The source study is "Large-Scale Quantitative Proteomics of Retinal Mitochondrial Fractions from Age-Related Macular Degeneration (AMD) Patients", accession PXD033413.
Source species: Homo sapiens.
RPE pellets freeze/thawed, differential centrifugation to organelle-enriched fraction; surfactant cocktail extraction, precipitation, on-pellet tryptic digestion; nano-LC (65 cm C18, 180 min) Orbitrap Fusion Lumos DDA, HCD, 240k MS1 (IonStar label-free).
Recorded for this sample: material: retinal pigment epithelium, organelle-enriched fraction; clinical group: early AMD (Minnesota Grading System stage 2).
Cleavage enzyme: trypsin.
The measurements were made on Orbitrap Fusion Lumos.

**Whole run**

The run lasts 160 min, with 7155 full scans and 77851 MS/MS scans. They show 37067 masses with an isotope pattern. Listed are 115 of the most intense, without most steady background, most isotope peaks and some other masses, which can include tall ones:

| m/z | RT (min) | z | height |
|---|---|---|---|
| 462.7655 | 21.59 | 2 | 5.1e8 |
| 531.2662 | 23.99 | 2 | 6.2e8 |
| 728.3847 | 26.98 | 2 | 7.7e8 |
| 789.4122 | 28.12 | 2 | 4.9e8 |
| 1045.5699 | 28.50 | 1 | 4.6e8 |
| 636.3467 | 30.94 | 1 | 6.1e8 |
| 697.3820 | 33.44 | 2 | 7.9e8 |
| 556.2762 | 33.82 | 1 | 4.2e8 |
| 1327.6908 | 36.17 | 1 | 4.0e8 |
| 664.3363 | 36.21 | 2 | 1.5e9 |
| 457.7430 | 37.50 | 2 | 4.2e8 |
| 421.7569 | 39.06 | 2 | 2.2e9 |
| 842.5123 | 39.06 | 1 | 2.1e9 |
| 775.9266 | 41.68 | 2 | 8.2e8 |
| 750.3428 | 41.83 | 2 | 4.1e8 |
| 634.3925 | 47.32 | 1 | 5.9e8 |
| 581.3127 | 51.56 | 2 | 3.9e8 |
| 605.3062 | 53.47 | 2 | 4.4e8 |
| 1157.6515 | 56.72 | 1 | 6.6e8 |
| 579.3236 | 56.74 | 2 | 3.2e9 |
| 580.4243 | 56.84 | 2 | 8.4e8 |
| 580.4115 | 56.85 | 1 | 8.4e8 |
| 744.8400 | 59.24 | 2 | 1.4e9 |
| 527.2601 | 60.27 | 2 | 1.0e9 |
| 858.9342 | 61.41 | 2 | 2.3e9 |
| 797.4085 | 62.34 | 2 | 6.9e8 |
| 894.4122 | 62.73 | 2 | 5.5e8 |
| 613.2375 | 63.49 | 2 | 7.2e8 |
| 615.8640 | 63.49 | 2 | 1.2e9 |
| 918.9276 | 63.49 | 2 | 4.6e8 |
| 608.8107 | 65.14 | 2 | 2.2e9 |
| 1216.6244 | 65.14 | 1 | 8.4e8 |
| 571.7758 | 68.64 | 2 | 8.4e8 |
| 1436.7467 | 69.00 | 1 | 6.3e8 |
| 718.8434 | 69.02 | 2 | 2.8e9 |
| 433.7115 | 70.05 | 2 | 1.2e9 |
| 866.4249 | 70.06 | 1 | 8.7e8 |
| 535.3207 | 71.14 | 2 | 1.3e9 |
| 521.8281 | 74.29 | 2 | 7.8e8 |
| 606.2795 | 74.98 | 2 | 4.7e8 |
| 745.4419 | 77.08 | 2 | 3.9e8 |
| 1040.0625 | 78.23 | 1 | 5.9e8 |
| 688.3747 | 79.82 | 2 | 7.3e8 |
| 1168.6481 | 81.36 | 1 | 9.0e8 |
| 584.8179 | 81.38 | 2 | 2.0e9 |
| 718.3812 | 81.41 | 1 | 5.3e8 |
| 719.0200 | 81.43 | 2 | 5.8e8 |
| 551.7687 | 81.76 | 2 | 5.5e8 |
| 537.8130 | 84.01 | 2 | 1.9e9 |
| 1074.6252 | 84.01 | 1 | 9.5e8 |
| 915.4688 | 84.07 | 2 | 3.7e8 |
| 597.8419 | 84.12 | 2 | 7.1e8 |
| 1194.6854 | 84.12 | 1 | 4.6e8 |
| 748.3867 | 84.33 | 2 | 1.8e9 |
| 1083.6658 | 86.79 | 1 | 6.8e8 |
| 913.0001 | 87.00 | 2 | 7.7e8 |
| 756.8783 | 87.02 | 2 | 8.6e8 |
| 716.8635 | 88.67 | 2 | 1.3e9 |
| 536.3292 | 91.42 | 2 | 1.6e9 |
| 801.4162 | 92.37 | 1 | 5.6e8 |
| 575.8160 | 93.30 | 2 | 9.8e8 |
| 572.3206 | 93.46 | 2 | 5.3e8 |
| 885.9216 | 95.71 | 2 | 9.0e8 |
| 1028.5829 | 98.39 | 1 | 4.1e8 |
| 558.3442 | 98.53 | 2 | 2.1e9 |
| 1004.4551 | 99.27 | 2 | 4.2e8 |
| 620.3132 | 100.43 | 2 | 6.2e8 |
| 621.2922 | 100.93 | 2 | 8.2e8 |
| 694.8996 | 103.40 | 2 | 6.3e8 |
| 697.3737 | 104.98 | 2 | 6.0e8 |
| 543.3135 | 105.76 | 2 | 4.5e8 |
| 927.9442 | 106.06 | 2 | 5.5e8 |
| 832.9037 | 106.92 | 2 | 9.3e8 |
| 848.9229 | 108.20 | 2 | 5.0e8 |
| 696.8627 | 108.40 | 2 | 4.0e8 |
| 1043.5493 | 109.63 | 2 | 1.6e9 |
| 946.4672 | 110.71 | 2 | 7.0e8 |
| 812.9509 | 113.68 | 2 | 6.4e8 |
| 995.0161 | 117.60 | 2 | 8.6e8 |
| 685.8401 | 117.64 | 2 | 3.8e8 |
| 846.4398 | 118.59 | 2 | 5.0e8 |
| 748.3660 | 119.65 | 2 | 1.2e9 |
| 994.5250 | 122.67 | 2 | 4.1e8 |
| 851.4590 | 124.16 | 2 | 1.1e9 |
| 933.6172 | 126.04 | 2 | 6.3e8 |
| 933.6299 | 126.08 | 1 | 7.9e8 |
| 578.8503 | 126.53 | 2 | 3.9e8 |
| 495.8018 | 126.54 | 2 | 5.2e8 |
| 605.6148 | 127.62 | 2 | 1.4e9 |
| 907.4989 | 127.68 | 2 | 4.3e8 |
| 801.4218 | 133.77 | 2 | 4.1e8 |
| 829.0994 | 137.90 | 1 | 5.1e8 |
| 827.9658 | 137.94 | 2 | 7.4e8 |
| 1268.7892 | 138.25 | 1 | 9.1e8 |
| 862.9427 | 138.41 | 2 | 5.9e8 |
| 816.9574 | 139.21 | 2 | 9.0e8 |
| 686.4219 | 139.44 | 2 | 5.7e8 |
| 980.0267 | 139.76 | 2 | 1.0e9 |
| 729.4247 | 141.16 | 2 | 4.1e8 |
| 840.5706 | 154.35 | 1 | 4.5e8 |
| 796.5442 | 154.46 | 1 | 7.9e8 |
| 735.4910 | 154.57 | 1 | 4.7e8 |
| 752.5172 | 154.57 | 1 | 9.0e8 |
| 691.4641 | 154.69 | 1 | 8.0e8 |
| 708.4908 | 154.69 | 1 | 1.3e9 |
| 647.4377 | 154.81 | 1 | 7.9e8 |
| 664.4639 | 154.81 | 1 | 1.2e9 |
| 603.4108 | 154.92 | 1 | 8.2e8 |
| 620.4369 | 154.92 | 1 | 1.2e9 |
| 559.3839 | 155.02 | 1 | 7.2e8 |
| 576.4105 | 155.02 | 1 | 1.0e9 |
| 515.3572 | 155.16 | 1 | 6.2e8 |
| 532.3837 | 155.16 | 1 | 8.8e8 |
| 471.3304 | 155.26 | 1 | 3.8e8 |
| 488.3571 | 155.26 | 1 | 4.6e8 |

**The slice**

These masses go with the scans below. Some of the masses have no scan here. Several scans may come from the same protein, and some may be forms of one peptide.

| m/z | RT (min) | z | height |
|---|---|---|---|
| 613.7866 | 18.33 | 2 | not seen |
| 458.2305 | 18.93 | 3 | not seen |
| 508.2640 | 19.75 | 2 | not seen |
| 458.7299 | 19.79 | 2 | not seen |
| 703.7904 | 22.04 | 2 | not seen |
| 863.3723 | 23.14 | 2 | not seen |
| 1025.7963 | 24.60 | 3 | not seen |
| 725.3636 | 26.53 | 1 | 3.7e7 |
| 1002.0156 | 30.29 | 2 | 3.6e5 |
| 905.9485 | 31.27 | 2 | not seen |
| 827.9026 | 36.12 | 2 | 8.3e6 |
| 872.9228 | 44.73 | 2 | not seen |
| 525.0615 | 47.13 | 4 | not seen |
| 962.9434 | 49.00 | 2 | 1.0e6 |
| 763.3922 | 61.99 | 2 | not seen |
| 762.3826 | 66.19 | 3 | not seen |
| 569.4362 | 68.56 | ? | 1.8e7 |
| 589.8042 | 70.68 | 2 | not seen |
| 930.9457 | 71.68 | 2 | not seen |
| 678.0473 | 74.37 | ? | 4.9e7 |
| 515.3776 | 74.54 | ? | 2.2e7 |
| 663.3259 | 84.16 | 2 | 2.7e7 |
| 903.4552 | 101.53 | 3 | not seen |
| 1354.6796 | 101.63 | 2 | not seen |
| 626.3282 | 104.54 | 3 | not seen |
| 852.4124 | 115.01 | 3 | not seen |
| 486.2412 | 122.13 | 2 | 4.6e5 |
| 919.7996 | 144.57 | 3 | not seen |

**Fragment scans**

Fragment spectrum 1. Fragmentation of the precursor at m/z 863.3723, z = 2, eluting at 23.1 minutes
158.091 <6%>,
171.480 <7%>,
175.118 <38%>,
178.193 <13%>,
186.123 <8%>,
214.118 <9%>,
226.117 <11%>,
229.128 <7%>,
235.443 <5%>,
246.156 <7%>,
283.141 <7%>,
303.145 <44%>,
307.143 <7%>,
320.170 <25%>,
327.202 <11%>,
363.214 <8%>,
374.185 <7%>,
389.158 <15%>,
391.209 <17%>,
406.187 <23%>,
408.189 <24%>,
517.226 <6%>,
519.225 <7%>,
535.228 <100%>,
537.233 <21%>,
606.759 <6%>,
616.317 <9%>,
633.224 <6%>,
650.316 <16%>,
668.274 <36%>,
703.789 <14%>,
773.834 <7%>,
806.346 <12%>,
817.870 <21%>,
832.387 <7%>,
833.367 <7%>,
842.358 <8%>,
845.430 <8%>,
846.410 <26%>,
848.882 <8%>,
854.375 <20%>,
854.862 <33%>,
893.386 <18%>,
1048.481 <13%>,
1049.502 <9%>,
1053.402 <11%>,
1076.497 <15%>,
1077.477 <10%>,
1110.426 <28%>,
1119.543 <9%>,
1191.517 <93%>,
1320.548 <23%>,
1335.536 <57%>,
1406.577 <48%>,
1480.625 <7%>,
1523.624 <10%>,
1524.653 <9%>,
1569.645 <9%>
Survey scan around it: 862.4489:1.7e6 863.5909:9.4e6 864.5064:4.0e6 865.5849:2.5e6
Fragment ions: y_1+ (175.118) | y_2+ (246.156) | y_3+ (406.187) | y_4+ (535.228) | y_7+ (806.346) | y_8+ (893.386) | y_9+ (1053.402) | y_10+ (1110.426) | y_12+ (1335.536) | y_12++ (668.274) | y_13+ (1406.577) | y_13++ (703.789) | b_2+ (320.170) | b_3+ (391.209) | b_5+ (616.317) | b_7+ (833.367) | b_10+ (1076.497) | b_11+ (1191.517) | b_12+ (1320.548) | y_1-NH3+ (158.091) | y_2-NH3+ (229.128) | y_3-NH3+ (389.158) | y_4-H2O+ (517.226) | y_5-NH3+ (633.224) | b_2-NH3+ (303.145) | b_3-NH3+ (374.185) | b_7-H2O++ (408.189) | a_3+ (363.214) | parent-H2O++ (854.375) | parent-NH3++ (854.862) | internal PQ (226.117) | internal PQG (283.141)
Ranking: {"YRAPQGC(cam)SGVDEC(cam)AR": "99%"}
Protein: Pre-B-cell leukemia transcription factor-interacting protein 1 (PBXIP1, Q96AQ6)

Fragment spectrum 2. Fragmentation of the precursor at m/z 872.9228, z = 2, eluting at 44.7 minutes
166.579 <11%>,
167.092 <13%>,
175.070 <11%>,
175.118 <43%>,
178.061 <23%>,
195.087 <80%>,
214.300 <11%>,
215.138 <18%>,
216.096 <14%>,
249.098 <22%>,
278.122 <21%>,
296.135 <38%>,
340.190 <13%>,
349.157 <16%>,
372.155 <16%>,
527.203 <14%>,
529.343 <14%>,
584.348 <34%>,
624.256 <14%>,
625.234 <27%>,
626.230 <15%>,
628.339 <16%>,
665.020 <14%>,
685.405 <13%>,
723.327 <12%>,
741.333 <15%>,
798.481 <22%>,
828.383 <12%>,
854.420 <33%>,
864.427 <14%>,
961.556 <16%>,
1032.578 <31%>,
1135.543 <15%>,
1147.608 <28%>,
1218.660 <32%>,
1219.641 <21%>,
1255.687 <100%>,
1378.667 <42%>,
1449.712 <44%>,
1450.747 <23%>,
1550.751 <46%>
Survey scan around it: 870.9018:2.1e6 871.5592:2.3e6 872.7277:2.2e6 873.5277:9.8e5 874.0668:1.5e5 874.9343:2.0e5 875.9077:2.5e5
Fragment ions: y_1+ (175.118) | y_5+ (584.348) | y_6+ (685.405) | y_7+ (798.481) | y_8+ (961.556) | y_9+ (1032.578) | y_10+ (1147.608) | y_11+ (1218.660) | y_12+ (1378.667) | y_13+ (1449.712) | y_14+ (1550.751) | b_2+ (195.087) | b_3+ (296.135) | b_5+ (527.203) | b_3-H2O+ (278.122) | b_4-H2O+ (349.157) | a_2+ (167.092) | internal LT (215.138)
Ranking: {"GHTAC(cam)ADAYLTPAIQR": "99%"}
Protein: 5-oxoprolinase (OPLAH, O14841)

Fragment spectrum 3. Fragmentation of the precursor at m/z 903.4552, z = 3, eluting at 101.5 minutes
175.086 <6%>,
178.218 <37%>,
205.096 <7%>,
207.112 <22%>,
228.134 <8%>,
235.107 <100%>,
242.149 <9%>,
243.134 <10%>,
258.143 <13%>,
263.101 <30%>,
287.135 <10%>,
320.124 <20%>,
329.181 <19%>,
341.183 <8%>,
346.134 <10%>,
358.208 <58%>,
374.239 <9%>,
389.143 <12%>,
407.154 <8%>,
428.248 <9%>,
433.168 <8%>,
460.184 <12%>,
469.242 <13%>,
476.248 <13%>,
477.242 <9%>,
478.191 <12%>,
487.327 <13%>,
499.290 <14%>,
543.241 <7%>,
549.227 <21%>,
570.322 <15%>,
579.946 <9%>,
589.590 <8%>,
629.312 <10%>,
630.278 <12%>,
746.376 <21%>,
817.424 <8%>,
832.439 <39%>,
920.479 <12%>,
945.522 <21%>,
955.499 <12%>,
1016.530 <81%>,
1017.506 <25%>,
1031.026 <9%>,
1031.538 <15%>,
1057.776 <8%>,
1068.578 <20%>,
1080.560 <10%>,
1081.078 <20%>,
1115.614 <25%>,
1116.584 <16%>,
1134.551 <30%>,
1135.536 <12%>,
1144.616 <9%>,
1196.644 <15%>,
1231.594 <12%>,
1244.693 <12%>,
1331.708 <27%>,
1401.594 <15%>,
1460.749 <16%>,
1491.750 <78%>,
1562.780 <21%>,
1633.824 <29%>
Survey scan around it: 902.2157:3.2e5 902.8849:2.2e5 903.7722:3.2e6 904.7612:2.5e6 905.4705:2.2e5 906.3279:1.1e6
Fragment ions: y_3+ (358.208) | y_10+ (1144.616) | y_13+ (1491.750) | y_13++ (746.376) | y_14+ (1562.780) | y_15+ (1633.824) | y_15++ (817.424) | y_19++ (1031.026) | y_20++ (1080.560) | b_2+ (263.101) | b_3+ (320.124) | b_4+ (407.154) | b_5+ (478.191) | b_6+ (549.227) | y_3-NH3+ (341.183) | y_4-H2O+ (469.242) | b_4-H2O+ (389.143) | b_5-H2O+ (460.184) | b_7-H2O+ (630.278) | a_2+ (235.107) | internal FG (205.096) | internal QV (228.134) | internal LQ (242.149) | internal LE (243.134) | internal AVS (258.143) | internal GSAA (287.135) | internal SLQ (329.181) | internal VSLQ (428.248) | internal PYSK (476.248)
Ranking: {"DFGSAAVSLQVAAPYSKPSMTLEPNK": "90%"}
Protein: CD276 antigen (CD276, Q5ZPR3)

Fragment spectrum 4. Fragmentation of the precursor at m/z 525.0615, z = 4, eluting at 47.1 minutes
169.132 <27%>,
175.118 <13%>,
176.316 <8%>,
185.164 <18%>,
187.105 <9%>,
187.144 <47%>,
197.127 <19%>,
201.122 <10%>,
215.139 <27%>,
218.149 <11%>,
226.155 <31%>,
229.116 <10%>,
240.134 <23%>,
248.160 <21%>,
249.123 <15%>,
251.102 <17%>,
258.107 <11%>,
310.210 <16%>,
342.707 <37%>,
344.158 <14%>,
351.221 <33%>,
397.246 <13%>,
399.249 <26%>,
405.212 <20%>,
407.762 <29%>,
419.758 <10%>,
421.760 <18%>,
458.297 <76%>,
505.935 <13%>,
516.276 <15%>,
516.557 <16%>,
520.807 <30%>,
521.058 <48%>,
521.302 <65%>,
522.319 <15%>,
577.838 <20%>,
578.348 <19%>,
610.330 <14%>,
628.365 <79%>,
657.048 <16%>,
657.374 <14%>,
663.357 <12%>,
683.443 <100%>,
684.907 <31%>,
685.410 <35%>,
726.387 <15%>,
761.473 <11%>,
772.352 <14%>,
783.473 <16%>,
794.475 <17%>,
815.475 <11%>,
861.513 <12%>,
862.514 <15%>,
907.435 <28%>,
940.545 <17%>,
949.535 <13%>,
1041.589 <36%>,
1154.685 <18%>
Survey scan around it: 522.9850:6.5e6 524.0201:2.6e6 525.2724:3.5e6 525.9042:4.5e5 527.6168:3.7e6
Fragment ions: y_2+ (248.160) | y_4+ (458.297) | y_6+ (683.443) | y_8+ (940.545) | y_9+ (1041.589) | y_9++ (521.302) | y_10+ (1154.685) | y_10++ (577.838) | y_11++ (628.365) | y_12++ (684.907) | y_14+++ (522.319) | y_17+++ (657.048) | b_3+ (405.212) | b_7++ (421.760) | y_7-NH3+ (794.475) | y_7-H2O++ (397.246) | b_4-NH3+ (516.276) | parent-NH3++++ (520.807) | internal PV-CO (169.132) | internal LT-CO (187.144) | internal PV (197.127) | internal LT (215.139) | internal KP (226.155) | internal EQ (258.107) | internal PVL (310.210) | parent-NH3++++ iso1 (521.058) | y_12++ iso1 (685.410)
Ranking: {"KFEKPVLTLTEQPKPLTK": "99%"}
Protein: GATOR2 complex protein MIOS (MIOS, Q9NXC5)

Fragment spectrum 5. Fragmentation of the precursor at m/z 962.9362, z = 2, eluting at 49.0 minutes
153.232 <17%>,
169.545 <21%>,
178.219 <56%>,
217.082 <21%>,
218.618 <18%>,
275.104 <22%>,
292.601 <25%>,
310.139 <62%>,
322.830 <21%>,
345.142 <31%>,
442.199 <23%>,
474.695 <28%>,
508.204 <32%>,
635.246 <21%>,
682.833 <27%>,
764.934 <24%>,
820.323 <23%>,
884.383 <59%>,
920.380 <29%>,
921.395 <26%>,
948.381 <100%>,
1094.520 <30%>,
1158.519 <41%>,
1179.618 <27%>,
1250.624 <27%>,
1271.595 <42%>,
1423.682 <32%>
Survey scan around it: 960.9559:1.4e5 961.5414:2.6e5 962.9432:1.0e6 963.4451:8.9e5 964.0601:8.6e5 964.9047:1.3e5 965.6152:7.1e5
Fragment ions: y_2+ (310.139) | b_5+ (635.246) | b_7+ (820.323) | b_8+ (948.381) | b_8++ (474.695) | b_10+ (1158.519) | b_11+ (1271.595) | b_8-CH4SO+ (884.383) | b_10-CH4SO+ (1094.520) | b_13-CH4SO+ (1423.682) | internal TDQ (345.142) | internal TDQY (508.204)
Ranking: {"RSM(ox)DEANQPLLTDQYQ": "90%"}
Protein: 5,6-dihydroxyindole-2-carboxylic acid oxidase (TYRP1, P17643)

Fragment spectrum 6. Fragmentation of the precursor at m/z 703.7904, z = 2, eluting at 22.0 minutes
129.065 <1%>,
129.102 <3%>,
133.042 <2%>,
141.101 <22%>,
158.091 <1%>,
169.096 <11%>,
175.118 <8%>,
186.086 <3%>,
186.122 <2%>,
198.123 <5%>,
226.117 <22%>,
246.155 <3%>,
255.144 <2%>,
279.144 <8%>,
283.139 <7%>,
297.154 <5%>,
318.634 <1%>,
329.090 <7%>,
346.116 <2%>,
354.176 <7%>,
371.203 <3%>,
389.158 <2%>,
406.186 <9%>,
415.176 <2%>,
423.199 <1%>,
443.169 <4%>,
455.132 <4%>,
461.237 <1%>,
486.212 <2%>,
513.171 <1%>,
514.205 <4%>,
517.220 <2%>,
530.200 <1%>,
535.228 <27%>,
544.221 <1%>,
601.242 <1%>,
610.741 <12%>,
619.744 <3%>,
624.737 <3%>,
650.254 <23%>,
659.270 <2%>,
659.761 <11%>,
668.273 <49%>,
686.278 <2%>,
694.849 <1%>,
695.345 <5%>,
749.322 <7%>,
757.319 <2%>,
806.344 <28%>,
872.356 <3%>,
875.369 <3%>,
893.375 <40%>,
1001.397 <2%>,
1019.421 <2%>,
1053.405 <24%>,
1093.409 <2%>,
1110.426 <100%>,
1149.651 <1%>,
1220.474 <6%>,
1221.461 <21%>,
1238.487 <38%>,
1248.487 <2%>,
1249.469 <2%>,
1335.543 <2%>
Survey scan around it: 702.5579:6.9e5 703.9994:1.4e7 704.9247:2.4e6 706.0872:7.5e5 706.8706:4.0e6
Relative to scan 1, this peptide measures about 319.16 Da lighter. Recurring here: that scan's y_3+, y_4+, y_7+, y_8+, y_9+, y_10+, y_12+ and y_12++. Shifted by that mass: scan 1's b_5+ to 297.154 (b_3+ here), b_7+ to 514.205 (b_5+ here), b_10+ to 757.319 (b_8+ here), b_11+ to 872.356 (b_9+ here), b_12+ to 1001.397 (b_10+ here).
Fragment ions: y_1+ (175.118) | y_2+ (246.155) | y_3+ (406.186) | y_4+ (535.228) | y_5+ (650.254) | y_6+ (749.322) | y_7+ (806.344) | y_8+ (893.375) | y_9+ (1053.405) | y_10+ (1110.426) | y_11+ (1238.487) | y_11++ (619.744) | y_12+ (1335.543) | y_12++ (668.273) | b_2+ (169.096) | b_3+ (297.154) | b_4+ (354.176) | b_5+ (514.205) | b_6+ (601.242) | b_8+ (757.319) | b_9+ (872.356) | b_10+ (1001.397) | y_1-NH3+ (158.091) | y_3-NH3+ (389.158) | y_4-H2O+ (517.220) | y_8-H2O+ (875.369) | y_10-NH3+ (1093.409) | y_11-H2O+ (1220.474) | y_11-NH3+ (1221.461) | y_11-H2O++ (610.741) | y_12-H2O++ (659.270) | y_12-NH3++ (659.761) | b_3-H2O+ (279.144) | a_2+ (141.101) | a_5+ (486.212) | internal QG (186.086) | internal PQ-CO (198.123) | internal PQ (226.117) | internal PQG (283.139) | internal QGC(cam) (346.116) | internal PQGC(cam) (443.169) | internal PQGC(cam)S (530.200) | imm(C(cam)) (133.042)
Ranking: {"APQGC(cam)SGVDEC(cam)AR": "99%"}
Protein: Pre-B-cell leukemia transcription factor-interacting protein 1 (PBXIP1, Q96AQ6)

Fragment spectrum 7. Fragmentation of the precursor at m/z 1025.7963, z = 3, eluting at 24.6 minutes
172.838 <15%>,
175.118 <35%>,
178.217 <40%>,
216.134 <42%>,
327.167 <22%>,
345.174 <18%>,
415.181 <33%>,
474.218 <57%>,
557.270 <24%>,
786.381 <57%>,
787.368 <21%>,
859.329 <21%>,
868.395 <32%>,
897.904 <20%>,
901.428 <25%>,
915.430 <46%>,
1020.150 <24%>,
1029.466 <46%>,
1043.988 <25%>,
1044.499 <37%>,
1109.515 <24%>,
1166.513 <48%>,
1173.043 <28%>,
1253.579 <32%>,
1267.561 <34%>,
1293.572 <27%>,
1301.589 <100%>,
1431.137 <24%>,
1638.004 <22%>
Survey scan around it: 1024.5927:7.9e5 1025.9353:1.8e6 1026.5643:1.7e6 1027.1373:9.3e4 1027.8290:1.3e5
Fragment ions: y_1+ (175.118) | y_5+ (557.270) | y_7+ (786.381) | y_8+ (901.428) | y_9+ (1029.466) | y_10+ (1166.513) | y_11+ (1267.561) | y_16++ (915.430) | y_19++ (1043.988) | y_21++ (1173.043) | y_23++ (1301.589) | b_2+ (216.134) | b_3+ (345.174) | b_4+ (474.218) | b_3-H2O+ (327.167)
Ranking: {"SKEEPC(cam)EEGSLPQSLHTHQDTQGTSHR": "99%"}
Protein: Myelin regulatory factor (MYRF, Q9Y2G1)

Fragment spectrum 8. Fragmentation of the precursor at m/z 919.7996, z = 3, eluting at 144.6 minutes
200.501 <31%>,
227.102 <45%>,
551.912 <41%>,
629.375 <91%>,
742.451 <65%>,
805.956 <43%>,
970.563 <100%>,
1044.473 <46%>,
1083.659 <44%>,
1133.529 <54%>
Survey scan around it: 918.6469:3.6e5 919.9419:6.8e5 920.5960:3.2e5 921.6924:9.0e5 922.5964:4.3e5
Fragment ions: y_6+ (629.375) | y_7+ (742.451) | y_9+ (970.563) | y_10+ (1083.659) | b_12+ (1133.529) | b_11-H2O+ (1044.473) | internal EP (227.102)
Ranking: {"AAMEPEPAPAPAPEEWLDILGNGLLR": "60%", "something else": "40%"}
Protein: Peptidyl-prolyl cis-trans isomerase FKBP8 (FKBP8, Q14318), if the peptide is right

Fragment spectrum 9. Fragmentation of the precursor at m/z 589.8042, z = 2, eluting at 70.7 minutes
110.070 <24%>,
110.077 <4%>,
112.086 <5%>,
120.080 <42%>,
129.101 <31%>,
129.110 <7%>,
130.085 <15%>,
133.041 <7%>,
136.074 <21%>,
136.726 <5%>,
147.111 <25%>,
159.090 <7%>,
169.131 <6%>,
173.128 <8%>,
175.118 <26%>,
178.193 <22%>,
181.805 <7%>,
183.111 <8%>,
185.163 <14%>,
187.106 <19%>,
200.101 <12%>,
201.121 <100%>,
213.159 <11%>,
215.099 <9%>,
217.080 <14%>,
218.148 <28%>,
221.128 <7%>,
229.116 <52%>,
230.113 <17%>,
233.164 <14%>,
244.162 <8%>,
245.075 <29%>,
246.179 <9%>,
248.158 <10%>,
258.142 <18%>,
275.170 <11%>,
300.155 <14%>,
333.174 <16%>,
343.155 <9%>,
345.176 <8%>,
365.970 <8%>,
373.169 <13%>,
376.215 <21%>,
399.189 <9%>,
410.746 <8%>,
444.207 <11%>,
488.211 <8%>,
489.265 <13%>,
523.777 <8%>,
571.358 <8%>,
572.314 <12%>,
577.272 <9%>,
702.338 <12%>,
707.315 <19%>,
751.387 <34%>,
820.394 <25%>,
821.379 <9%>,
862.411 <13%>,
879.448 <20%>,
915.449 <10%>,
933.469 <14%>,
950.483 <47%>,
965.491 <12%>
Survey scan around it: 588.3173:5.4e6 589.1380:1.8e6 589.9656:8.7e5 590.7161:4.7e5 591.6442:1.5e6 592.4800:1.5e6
Fragment ions: y_1+ (147.111) | y_2+ (246.179) | y_4+ (489.265) | y_6+ (751.387) | y_7+ (879.448) | y_8+ (950.483) | b_2+ (229.116) | b_3+ (300.155) | y_1-H2O+ (129.101) | y_1-NH3+ (130.085) | y_9-NH3++ (523.777) | a_2+ (201.121) | internal VNE (343.155) | imm(Y) (136.074)
Ranking: {"DLAQYVNEVK": "99%"}
Protein: Guanine nucleotide exchange factor VAV3 (VAV3, Q9UKW4)

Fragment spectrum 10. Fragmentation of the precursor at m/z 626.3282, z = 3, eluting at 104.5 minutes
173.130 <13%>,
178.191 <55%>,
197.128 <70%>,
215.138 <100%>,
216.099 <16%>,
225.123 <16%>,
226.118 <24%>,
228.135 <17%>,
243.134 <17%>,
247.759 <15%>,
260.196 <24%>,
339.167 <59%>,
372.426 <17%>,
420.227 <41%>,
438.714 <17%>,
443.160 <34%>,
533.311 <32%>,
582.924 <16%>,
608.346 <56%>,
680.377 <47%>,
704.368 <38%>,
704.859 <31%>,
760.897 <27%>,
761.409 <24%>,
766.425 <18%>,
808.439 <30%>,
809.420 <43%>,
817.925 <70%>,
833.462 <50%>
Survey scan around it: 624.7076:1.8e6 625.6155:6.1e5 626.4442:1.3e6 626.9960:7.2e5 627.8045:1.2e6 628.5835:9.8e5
Fragment ions: y_2+ (260.196) | y_3+ (420.227) | y_4+ (533.311) | y_5+ (680.377) | y_6+ (808.439) | y_11++ (704.368) | y_12++ (760.897) | y_13++ (817.925) | b_2+ (243.134) | y_13-NH3++ (809.420) | b_2-H2O+ (225.123) | b_3-H2O+ (339.167) | b_5-H2O+ (608.346) | b_7-H2O+ (833.462) | a_2+ (215.138) | internal SQ (216.099) | internal PQ (226.118) | internal IN (228.135)
Ranking: {"EINLRPQMSQFLC(cam)LK": "99%"}
Protein: Guanine nucleotide exchange factor VAV3 (VAV3, Q9UKW4)

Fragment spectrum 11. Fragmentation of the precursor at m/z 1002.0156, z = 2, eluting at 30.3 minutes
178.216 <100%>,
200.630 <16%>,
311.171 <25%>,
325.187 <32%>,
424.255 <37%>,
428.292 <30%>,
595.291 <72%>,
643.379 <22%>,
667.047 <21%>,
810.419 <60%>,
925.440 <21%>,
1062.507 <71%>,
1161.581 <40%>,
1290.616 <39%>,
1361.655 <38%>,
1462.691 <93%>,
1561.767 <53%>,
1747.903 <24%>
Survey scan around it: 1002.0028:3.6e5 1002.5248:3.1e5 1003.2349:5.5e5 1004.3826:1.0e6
Fragment ions: y_5+ (595.291) | y_7+ (810.419) | y_8+ (925.440) | y_9+ (1062.507) | y_10+ (1161.581) | y_11+ (1290.616) | y_12+ (1361.655) | y_13+ (1462.691) | y_14+ (1561.767) | b_4-H2O+ (325.187) | b_5-H2O+ (424.255)
Ranking: {"AAISVVTAEVHDSKPHEGR": "99%"}
Protein: Tyrosine-protein kinase Mer (MERTK, Q12866)

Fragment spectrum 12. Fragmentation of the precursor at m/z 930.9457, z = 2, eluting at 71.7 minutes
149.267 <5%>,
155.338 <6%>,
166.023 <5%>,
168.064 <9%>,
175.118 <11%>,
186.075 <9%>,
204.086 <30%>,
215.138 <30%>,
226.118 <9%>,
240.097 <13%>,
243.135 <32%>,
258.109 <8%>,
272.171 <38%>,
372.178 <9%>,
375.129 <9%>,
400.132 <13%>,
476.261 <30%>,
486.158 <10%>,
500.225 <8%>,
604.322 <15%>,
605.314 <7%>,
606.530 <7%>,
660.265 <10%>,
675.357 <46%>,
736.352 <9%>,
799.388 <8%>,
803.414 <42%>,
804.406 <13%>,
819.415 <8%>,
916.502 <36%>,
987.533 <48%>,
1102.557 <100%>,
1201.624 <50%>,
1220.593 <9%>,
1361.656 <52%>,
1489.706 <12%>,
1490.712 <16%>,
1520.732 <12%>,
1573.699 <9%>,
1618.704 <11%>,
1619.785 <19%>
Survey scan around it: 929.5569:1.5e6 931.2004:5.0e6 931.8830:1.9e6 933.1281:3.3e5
Fragment ions: y_1+ (175.118) | y_2+ (272.171) | y_4+ (476.261) | y_5+ (604.322) | y_6+ (675.357) | y_7+ (803.414) | y_8+ (916.502) | y_9+ (987.533) | y_10+ (1102.557) | y_11+ (1201.624) | y_12+ (1361.656) | y_13+ (1489.706) | b_2+ (243.135) | b_3+ (372.178) | b_4+ (500.225) | b_5+ (660.265) | y_13-H2O++ (736.352) | a_2+ (215.138) | internal EQ-H2O (240.097) | internal EQ (258.109) | y_13+ iso1 (1490.712)
Ranking: {"LEEQC(cam)VDALQAQGFPR": "99%"}
Protein: 5-oxoprolinase (OPLAH, O14841)

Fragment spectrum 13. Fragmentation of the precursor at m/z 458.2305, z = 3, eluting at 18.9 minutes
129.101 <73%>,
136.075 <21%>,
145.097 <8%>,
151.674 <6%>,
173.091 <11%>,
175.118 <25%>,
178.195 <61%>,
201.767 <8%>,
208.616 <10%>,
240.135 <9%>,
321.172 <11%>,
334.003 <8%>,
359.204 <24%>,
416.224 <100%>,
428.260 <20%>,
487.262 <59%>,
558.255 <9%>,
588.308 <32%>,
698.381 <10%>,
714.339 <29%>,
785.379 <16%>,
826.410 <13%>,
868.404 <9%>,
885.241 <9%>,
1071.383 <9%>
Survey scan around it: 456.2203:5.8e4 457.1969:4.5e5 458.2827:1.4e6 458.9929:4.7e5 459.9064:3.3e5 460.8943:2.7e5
Fragment ions: y_1+ (175.118) | y_3+ (359.204) | y_4+ (416.224) | y_4++ (208.616) | y_5+ (487.262) | y_6+ (588.308) | b_8+ (714.339) | b_9+ (785.379) | y_7-H2O++ (321.172) | y_10-H2O+ (826.410) | b_10-H2O+ (868.404) | internal AT-CO (145.097) | internal AT (173.091)
Ranking: {"AKEAEGGAATAGPSR": "90%"}
Protein: Vacuolar protein sorting-associated protein 18 homolog (VPS18, Q9P253)

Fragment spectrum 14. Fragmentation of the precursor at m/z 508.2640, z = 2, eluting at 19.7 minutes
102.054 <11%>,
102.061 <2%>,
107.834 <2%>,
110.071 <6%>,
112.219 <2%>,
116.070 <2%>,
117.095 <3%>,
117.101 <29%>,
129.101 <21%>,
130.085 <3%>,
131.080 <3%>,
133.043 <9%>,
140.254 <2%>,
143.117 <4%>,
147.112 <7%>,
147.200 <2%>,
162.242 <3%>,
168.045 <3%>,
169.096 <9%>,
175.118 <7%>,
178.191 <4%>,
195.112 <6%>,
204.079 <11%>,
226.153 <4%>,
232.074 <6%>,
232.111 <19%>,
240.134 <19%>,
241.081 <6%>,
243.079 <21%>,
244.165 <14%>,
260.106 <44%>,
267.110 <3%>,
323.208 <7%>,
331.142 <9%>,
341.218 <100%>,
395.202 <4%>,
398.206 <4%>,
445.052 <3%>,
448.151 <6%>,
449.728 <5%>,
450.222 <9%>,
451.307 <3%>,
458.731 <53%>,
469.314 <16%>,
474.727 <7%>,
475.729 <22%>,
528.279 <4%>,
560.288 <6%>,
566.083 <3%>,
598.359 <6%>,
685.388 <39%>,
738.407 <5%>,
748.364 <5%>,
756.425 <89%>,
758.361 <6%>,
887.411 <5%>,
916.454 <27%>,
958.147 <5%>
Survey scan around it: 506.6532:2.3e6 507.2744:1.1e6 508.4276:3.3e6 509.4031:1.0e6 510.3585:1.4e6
Fragment ions: y_1+ (147.112) | y_2+ (244.165) | y_3+ (341.218) | y_4+ (469.314) | y_5+ (598.359) | y_6+ (685.388) | y_7+ (756.425) | y_8+ (916.454) | y_8++ (458.731) | b_2+ (260.106) | b_3+ (331.142) | y_1-H2O+ (129.101) | y_1-NH3+ (130.085) | y_2-H2O+ (226.153) | y_3-H2O+ (323.208) | y_7-H2O+ (738.407) | y_8-H2O++ (449.728) | y_8-NH3++ (450.222) | a_2+ (232.111) | internal PP (195.112) | internal C(cam)A-CO (204.079) | internal C(cam)A (232.074) | internal C(cam)ASE (448.151) | imm(E) (102.054) | imm(C(cam)) (133.043)
Ranking: {"VC(cam)ASEKPPK": "99%"}
Protein: Ubiquitin carboxyl-terminal hydrolase 5 (USP5, P45974)

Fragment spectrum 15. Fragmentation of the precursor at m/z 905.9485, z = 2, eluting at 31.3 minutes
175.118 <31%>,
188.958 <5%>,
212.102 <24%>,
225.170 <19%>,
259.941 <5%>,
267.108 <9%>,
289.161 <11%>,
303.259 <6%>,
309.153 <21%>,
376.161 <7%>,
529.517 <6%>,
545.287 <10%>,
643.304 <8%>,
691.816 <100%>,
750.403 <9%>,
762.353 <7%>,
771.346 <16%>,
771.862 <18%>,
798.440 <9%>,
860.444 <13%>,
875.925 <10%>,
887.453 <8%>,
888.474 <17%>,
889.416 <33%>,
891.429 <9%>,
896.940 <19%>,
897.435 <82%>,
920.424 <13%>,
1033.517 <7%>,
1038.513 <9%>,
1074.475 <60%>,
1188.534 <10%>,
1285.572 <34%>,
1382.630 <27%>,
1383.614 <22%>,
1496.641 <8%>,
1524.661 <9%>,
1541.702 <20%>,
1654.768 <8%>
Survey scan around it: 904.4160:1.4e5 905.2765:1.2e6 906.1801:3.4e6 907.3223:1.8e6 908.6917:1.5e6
Fragment ions: y_1+ (175.118) | y_7+ (920.424) | y_8+ (1033.517) | y_12+ (1541.702) | y_12++ (771.346) | y_13+ (1654.768) | b_8+ (1038.513) | b_12++ (762.353) | y_12-NH3+ (1524.661) | parent-H2O++ (896.940) | parent-NH3++ (897.435)
Ranking: {"RLPC(cam)NHIFHTSC(cam)LR": "99%"}
Protein: E3 ubiquitin-protein ligase synoviolin (SYVN1, Q86TM6)

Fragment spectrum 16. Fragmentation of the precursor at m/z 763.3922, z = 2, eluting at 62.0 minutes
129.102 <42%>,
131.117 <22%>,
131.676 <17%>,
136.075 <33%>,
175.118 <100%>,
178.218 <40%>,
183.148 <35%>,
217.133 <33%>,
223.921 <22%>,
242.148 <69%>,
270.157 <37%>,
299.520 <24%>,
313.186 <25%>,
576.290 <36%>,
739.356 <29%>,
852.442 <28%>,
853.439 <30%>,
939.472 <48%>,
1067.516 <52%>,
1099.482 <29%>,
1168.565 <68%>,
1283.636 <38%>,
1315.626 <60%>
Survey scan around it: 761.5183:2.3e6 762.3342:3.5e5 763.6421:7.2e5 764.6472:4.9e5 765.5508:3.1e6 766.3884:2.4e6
Fragment ions: y_1+ (175.118) | y_4+ (576.290) | y_5+ (739.356) | y_6+ (852.442) | y_7+ (939.472) | y_8+ (1067.516) | y_9+ (1168.565) | y_10+ (1315.626) | a_2+ (183.148) | imm(Y) (136.075) | y_6+ iso1 (853.439)
Ranking: {"LPFTQSIYTHYR": "99%"}
Protein: Trafficking protein particle complex subunit 14 (TRAPPC14, Q8WVR3)

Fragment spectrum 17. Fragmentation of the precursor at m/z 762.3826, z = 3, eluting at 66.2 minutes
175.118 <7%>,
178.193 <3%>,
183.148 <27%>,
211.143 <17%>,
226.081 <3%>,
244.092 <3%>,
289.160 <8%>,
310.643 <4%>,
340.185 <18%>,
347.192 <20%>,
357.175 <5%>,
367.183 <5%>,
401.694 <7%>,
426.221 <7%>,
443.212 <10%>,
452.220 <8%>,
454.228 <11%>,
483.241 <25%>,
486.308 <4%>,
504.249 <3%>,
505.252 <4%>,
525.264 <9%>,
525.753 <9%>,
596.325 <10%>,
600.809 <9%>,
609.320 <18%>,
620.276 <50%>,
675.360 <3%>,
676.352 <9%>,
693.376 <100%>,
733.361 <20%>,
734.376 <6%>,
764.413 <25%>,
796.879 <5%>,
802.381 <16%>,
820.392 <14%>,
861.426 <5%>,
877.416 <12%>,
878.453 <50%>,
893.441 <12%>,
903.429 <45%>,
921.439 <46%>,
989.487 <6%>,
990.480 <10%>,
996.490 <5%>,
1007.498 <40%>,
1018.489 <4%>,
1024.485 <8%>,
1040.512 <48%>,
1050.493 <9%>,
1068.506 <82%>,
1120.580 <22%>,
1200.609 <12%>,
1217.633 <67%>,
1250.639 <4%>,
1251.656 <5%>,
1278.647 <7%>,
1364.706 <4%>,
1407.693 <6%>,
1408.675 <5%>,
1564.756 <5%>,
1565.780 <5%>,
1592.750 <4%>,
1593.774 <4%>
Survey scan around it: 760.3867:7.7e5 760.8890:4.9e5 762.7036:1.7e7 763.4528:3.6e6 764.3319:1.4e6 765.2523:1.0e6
Fragment ions: y_1+ (175.118) | y_2+ (289.160) | y_3+ (426.221) | y_4+ (483.241) | y_5+ (596.325) | y_6+ (693.376) | y_6++ (347.192) | y_7+ (764.413) | y_8+ (878.453) | y_9+ (1007.498) | y_9++ (504.249) | y_10+ (1120.580) | y_11+ (1217.633) | y_11++ (609.320) | y_12+ (1364.706) | b_4+ (505.252) | b_5+ (620.276) | b_5++ (310.643) | b_6+ (733.361) | b_6++ (367.183) | b_7+ (820.392) | b_8+ (921.439) | b_9+ (1068.506) | b_11+ (1278.647) | b_12+ (1407.693) | b_14+ (1592.750) | b_14++ (796.879) | y_6-NH3+ (676.352) | y_8-NH3+ (861.426) | y_9-H2O+ (989.487) | y_9-NH3+ (990.480) | y_11-NH3+ (1200.609) | y_11-NH3++ (600.809) | b_7-H2O+ (802.381) | b_7-H2O++ (401.694) | b_8-H2O+ (903.429) | b_8-H2O++ (452.220) | b_9-H2O+ (1050.493) | b_9-H2O++ (525.753) | b_16-NH3++ (893.441) | a_9+ (1040.512) | a_11+ (1250.639) | internal PL-CO (183.148) | internal PL (211.143) | internal EN-H2O (226.081) | internal EN (244.092) | internal PLE (340.185) | internal LEN (357.175) | internal PLEN (454.228) | internal PLENA (525.264)
Ranking: {"RYNADISTFPLENAPIGHNR": "99%"}
Protein: 5,6-dihydroxyindole-2-carboxylic acid oxidase (TYRP1, P17643)

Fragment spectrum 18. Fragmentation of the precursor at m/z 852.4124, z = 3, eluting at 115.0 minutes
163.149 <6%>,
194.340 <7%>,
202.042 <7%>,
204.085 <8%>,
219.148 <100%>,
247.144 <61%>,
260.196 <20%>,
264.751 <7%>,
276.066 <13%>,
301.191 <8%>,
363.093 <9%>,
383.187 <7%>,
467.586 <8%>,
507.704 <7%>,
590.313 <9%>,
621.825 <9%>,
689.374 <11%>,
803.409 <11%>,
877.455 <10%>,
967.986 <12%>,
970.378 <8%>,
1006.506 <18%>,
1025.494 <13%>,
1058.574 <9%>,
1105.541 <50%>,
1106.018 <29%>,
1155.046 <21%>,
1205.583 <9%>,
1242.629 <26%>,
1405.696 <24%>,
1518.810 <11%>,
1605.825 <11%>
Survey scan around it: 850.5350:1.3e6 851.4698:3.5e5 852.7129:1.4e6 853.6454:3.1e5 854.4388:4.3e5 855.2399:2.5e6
Fragment ions: y_2+ (260.196) | y_5+ (590.313) | y_6+ (689.374) | y_8+ (877.455) | y_9+ (1006.506) | y_11+ (1242.629) | y_11++ (621.825) | y_12+ (1405.696) | y_14+ (1605.825) | y_14++ (803.409) | y_17++ (967.986) | y_18++ (1025.494) | y_20++ (1155.046) | b_2+ (247.144) | a_2+ (219.148) | internal C(cam)D (276.066)
Ranking: {"FVVC(cam)DSELSLYHVESTVNSELK": "99%"}
Protein: GATOR2 complex protein MIOS (MIOS, Q9NXC5)

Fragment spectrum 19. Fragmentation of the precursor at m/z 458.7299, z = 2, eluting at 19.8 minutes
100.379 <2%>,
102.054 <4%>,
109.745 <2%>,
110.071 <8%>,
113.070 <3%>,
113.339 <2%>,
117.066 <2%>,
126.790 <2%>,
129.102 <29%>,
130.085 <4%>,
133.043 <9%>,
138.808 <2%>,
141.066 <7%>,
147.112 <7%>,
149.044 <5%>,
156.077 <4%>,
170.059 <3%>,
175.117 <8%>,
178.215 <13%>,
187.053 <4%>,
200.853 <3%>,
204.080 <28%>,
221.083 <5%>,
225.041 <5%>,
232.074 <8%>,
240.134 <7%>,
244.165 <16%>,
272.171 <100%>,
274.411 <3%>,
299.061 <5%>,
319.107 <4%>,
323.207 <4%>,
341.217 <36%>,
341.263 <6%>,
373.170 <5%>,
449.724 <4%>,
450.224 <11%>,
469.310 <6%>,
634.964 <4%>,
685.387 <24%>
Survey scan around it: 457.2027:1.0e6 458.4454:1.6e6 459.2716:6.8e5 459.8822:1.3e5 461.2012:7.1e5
Against scan 14, this peptide measures about 99.07 Da lighter. The peaks in common include that scan's y_1+, y_2+, y_3+, y_4+ and y_6+. Shifted by that mass: that scan's b_3+ to 232.074 (b_2+ here).
Fragment ions: y_1+ (147.112) | y_2+ (244.165) | y_3+ (341.217) | y_4+ (469.310) | y_6+ (685.387) | b_2+ (232.074) | b_3+ (319.107) | y_1-H2O+ (129.102) | y_1-NH3+ (130.085) | y_3-H2O+ (323.207) | a_1+ (133.043) | a_2+ (204.080) | parent-H2O++ (449.724) | imm(E) (102.054)
Ranking: {"C(cam)ASEKPPK": "99%"}
Protein: Ubiquitin carboxyl-terminal hydrolase 5 (USP5, P45974)

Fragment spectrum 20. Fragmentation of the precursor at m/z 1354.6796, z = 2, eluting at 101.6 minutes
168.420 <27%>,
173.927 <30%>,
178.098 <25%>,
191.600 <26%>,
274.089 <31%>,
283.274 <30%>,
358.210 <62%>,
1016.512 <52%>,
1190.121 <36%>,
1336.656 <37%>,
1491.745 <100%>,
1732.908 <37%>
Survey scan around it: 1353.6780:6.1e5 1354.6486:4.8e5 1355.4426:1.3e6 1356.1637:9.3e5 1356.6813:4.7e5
Fragment ions: y_3+ (358.210) | y_9+ (1016.512) | y_13+ (1491.745) | y_16+ (1732.908)
Ranking: {"DFGSAAVSLQVAAPYSKPSMTLEPNK": "60%", "something else": "40%"}
Protein: CD276 antigen (CD276, Q5ZPR3), if the peptide is right

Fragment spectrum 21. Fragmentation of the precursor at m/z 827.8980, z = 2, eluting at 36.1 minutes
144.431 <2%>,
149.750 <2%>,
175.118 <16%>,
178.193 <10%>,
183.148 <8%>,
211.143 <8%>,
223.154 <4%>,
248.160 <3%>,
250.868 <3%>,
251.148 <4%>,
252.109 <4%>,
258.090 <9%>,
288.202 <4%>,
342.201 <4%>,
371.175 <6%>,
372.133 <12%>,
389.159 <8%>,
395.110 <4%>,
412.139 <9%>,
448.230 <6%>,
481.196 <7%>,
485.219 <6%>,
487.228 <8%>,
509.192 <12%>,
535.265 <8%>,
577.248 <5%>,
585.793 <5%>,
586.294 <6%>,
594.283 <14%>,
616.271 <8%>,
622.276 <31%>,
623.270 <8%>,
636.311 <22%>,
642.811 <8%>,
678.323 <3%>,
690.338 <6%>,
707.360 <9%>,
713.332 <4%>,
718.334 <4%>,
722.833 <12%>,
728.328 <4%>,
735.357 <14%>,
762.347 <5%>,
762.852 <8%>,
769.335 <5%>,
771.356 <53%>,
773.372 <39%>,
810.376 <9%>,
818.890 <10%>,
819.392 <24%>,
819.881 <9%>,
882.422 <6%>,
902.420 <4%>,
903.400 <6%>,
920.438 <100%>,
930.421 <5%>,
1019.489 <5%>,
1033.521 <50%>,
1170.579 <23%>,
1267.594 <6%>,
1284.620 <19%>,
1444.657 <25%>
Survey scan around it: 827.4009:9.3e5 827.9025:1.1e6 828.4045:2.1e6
Relative to scan 15, this peptide measures about 156.10 Da lighter. Recurring here: that scan's y_1+, y_7+, y_8+ and y_12++. Moved by the same mass: that scan's b_8+ to 882.422 (b_7+ here).
Fragment ions: y_1+ (175.118) | y_2+ (288.202) | y_3+ (448.230) | y_4+ (535.265) | y_5+ (636.311) | y_6+ (773.372) | y_7+ (920.438) | y_8+ (1033.521) | y_9+ (1170.579) | y_9++ (585.793) | y_10+ (1284.620) | y_10++ (642.811) | y_11+ (1444.657) | y_11++ (722.833) | y_12++ (771.356) | b_2+ (211.143) | b_3+ (371.175) | b_4+ (485.219) | b_5+ (622.276) | b_6+ (735.357) | b_7+ (882.422) | b_8+ (1019.489) | y_7-H2O+ (902.420) | y_7-NH3+ (903.400) | y_10-NH3+ (1267.594) | y_12-H2O++ (762.347) | y_12-NH3++ (762.852) | b_6-NH3+ (718.334) | a_2+ (183.148) | a_5+ (594.283) | a_6+ (707.360) | parent-H2O++ (818.890) | parent-NH3++ (819.392) | internal HI-CO (223.154) | internal HI (251.148) | internal NH (252.109) | internal PC(cam) (258.090) | internal PC(cam)N (372.133) | internal C(cam)NH (412.139) | internal PC(cam)NH (509.192) | y_9++ iso1 (586.294)
Ranking: {"LPC(cam)NHIFHTSC(cam)LR": "99%"}
Protein: E3 ubiquitin-protein ligase synoviolin (SYVN1, Q86TM6)

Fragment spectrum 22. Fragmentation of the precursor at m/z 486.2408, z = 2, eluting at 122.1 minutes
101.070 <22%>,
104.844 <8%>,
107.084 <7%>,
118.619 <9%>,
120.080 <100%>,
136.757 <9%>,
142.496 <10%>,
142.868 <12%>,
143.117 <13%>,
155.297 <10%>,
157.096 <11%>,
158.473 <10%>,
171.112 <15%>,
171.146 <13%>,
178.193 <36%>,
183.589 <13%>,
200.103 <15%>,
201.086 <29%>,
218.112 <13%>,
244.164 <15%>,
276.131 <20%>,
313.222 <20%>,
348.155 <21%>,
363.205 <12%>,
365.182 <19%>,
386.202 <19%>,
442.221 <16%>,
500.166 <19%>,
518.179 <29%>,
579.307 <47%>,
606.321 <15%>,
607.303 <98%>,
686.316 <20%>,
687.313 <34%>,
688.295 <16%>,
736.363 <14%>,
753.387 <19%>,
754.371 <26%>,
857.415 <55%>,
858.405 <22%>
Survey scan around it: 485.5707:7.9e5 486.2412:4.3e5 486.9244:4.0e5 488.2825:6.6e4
Fragment ions: y_2+ (218.112) | y_3+ (365.182) | y_4+ (518.179) | y_6+ (688.295) | y_8+ (858.405) | b_2+ (171.112) | b_6+ (607.303) | b_7+ (754.371) | y_2-H2O+ (200.103) | y_2-NH3+ (201.086) | y_3-NH3+ (348.155) | y_4-H2O+ (500.166) | b_7-H2O+ (736.363) | a_2+ (143.117) | a_6+ (579.307) | imm(Q) (101.070) | imm(F) (120.080)
Ranking: {"LGLGLEFQA and an aluminium ion in place of three protons (+23.958 Da), position not fixed by the fragments": "90%"}
Protein: Non-selective voltage-gated ion channel VDAC1 (VDAC1, P21796)

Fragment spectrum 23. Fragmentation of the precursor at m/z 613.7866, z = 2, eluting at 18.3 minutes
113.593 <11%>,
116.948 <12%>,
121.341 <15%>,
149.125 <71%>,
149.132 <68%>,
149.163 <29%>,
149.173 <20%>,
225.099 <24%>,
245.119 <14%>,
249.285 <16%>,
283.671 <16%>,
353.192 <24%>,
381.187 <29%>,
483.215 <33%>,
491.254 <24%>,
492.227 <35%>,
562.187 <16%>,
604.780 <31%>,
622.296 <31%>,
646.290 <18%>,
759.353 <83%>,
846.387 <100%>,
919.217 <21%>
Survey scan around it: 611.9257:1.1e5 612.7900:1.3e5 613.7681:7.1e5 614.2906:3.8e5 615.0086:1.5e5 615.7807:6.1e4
Fragment ions: y_4+ (491.254) | y_5+ (622.296) | y_6+ (759.353) | y_7+ (846.387) | y_8++ (492.227) | b_4+ (381.187) | y_8-H2O++ (483.215) | a_4+ (353.192) | parent-H2O++ (604.780) | internal HS (225.099)
Ranking: {"SGVHSHMTNTR": "99%"}
Protein: 5-oxoprolinase (OPLAH, O14841)

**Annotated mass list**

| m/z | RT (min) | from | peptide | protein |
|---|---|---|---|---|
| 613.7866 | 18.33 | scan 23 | SGVHSHMTNTR | OPLAH |
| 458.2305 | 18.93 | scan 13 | AKEAEGGAATAGPSR | VPS18 |
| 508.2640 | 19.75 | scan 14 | VC(cam)ASEKPPK | USP5 |
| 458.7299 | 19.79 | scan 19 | C(cam)ASEKPPK | USP5 |
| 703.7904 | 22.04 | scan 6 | APQGC(cam)SGVDEC(cam)AR | PBXIP1 |
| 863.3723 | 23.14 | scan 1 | YRAPQGC(cam)SGVDEC(cam)AR | PBXIP1 |
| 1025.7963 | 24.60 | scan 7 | SKEEPC(cam)EEGSLPQSLHTHQDTQGTSHR | MYRF |
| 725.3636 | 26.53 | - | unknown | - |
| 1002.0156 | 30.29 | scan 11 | AAISVVTAEVHDSKPHEGR | MERTK |
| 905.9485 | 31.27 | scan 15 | RLPC(cam)NHIFHTSC(cam)LR | SYVN1 |
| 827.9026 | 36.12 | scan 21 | LPC(cam)NHIFHTSC(cam)LR | SYVN1 |
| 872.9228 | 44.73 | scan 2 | GHTAC(cam)ADAYLTPAIQR | OPLAH |
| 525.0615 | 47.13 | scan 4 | KFEKPVLTLTEQPKPLTK | MIOS |
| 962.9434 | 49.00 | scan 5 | RSM(ox)DEANQPLLTDQYQ | TYRP1 |
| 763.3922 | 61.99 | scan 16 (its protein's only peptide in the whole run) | LPFTQSIYTHYR | TRAPPC14 (rests on one peptide) |
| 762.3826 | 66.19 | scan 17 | RYNADISTFPLENAPIGHNR | TYRP1 |
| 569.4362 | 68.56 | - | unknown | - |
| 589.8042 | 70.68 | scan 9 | DLAQYVNEVK | VAV3 |
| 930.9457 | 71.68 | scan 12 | LEEQC(cam)VDALQAQGFPR | OPLAH |
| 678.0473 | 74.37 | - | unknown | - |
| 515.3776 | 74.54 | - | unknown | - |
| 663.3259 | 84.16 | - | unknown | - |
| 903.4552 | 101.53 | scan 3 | DFGSAAVSLQVAAPYSKPSMTLEPNK | CD276 |
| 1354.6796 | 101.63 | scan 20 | DFGSAAVSLQVAAPYSKPSMTLEPNK (uncertain) | CD276, if the peptide is right |
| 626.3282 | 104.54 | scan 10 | EINLRPQMSQFLC(cam)LK | VAV3 |
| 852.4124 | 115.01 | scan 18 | FVVC(cam)DSELSLYHVESTVNSELK | MIOS |
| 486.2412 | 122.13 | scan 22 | LGLGLEFQA with an aluminium ion in place of three protons (+23.958 Da); the site is not settled | VDAC1 |
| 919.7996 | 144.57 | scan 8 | AAMEPEPAPAPAPEEWLDILGNGLLR (uncertain) | FKBP8, if the peptide is right |

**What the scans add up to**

- Scans 1 and 6: 2 peptides of Pre-B-cell leukemia transcription factor-interacting protein 1 (PBXIP1, Q96AQ6). These scans cover residues 582-596 of its 731 residues.
- Scans 2, 12 and 23: 3 peptides of 5-oxoprolinase (OPLAH, O14841). These scans cover residues 232-247, 554-569 and 1134-1144 of its 1288 residues.
- Scans 4 and 18: 2 peptides of GATOR2 complex protein MIOS (MIOS, Q9NXC5). These scans cover residues 18-39 and 255-272 of its 875 residues.
- Scans 5 and 17: 2 peptides of 5,6-dihydroxyindole-2-carboxylic acid oxidase (TYRP1, P17643). These scans cover residues 417-436 and 505-520 of its 537 residues.
- Scans 9 and 10: 2 peptides of Guanine nucleotide exchange factor VAV3 (VAV3, Q9UKW4). These scans cover residues 59-73 and 363-372 of its 847 residues.
- Scans 14 and 19: 2 peptides of Ubiquitin carboxyl-terminal hydrolase 5 (USP5, P45974). These scans cover residues 837-845 of its 858 residues.
- Scans 15 and 21: 2 peptides of E3 ubiquitin-protein ligase synoviolin (SYVN1, Q86TM6). These scans cover residues 304-317 of its 617 residues.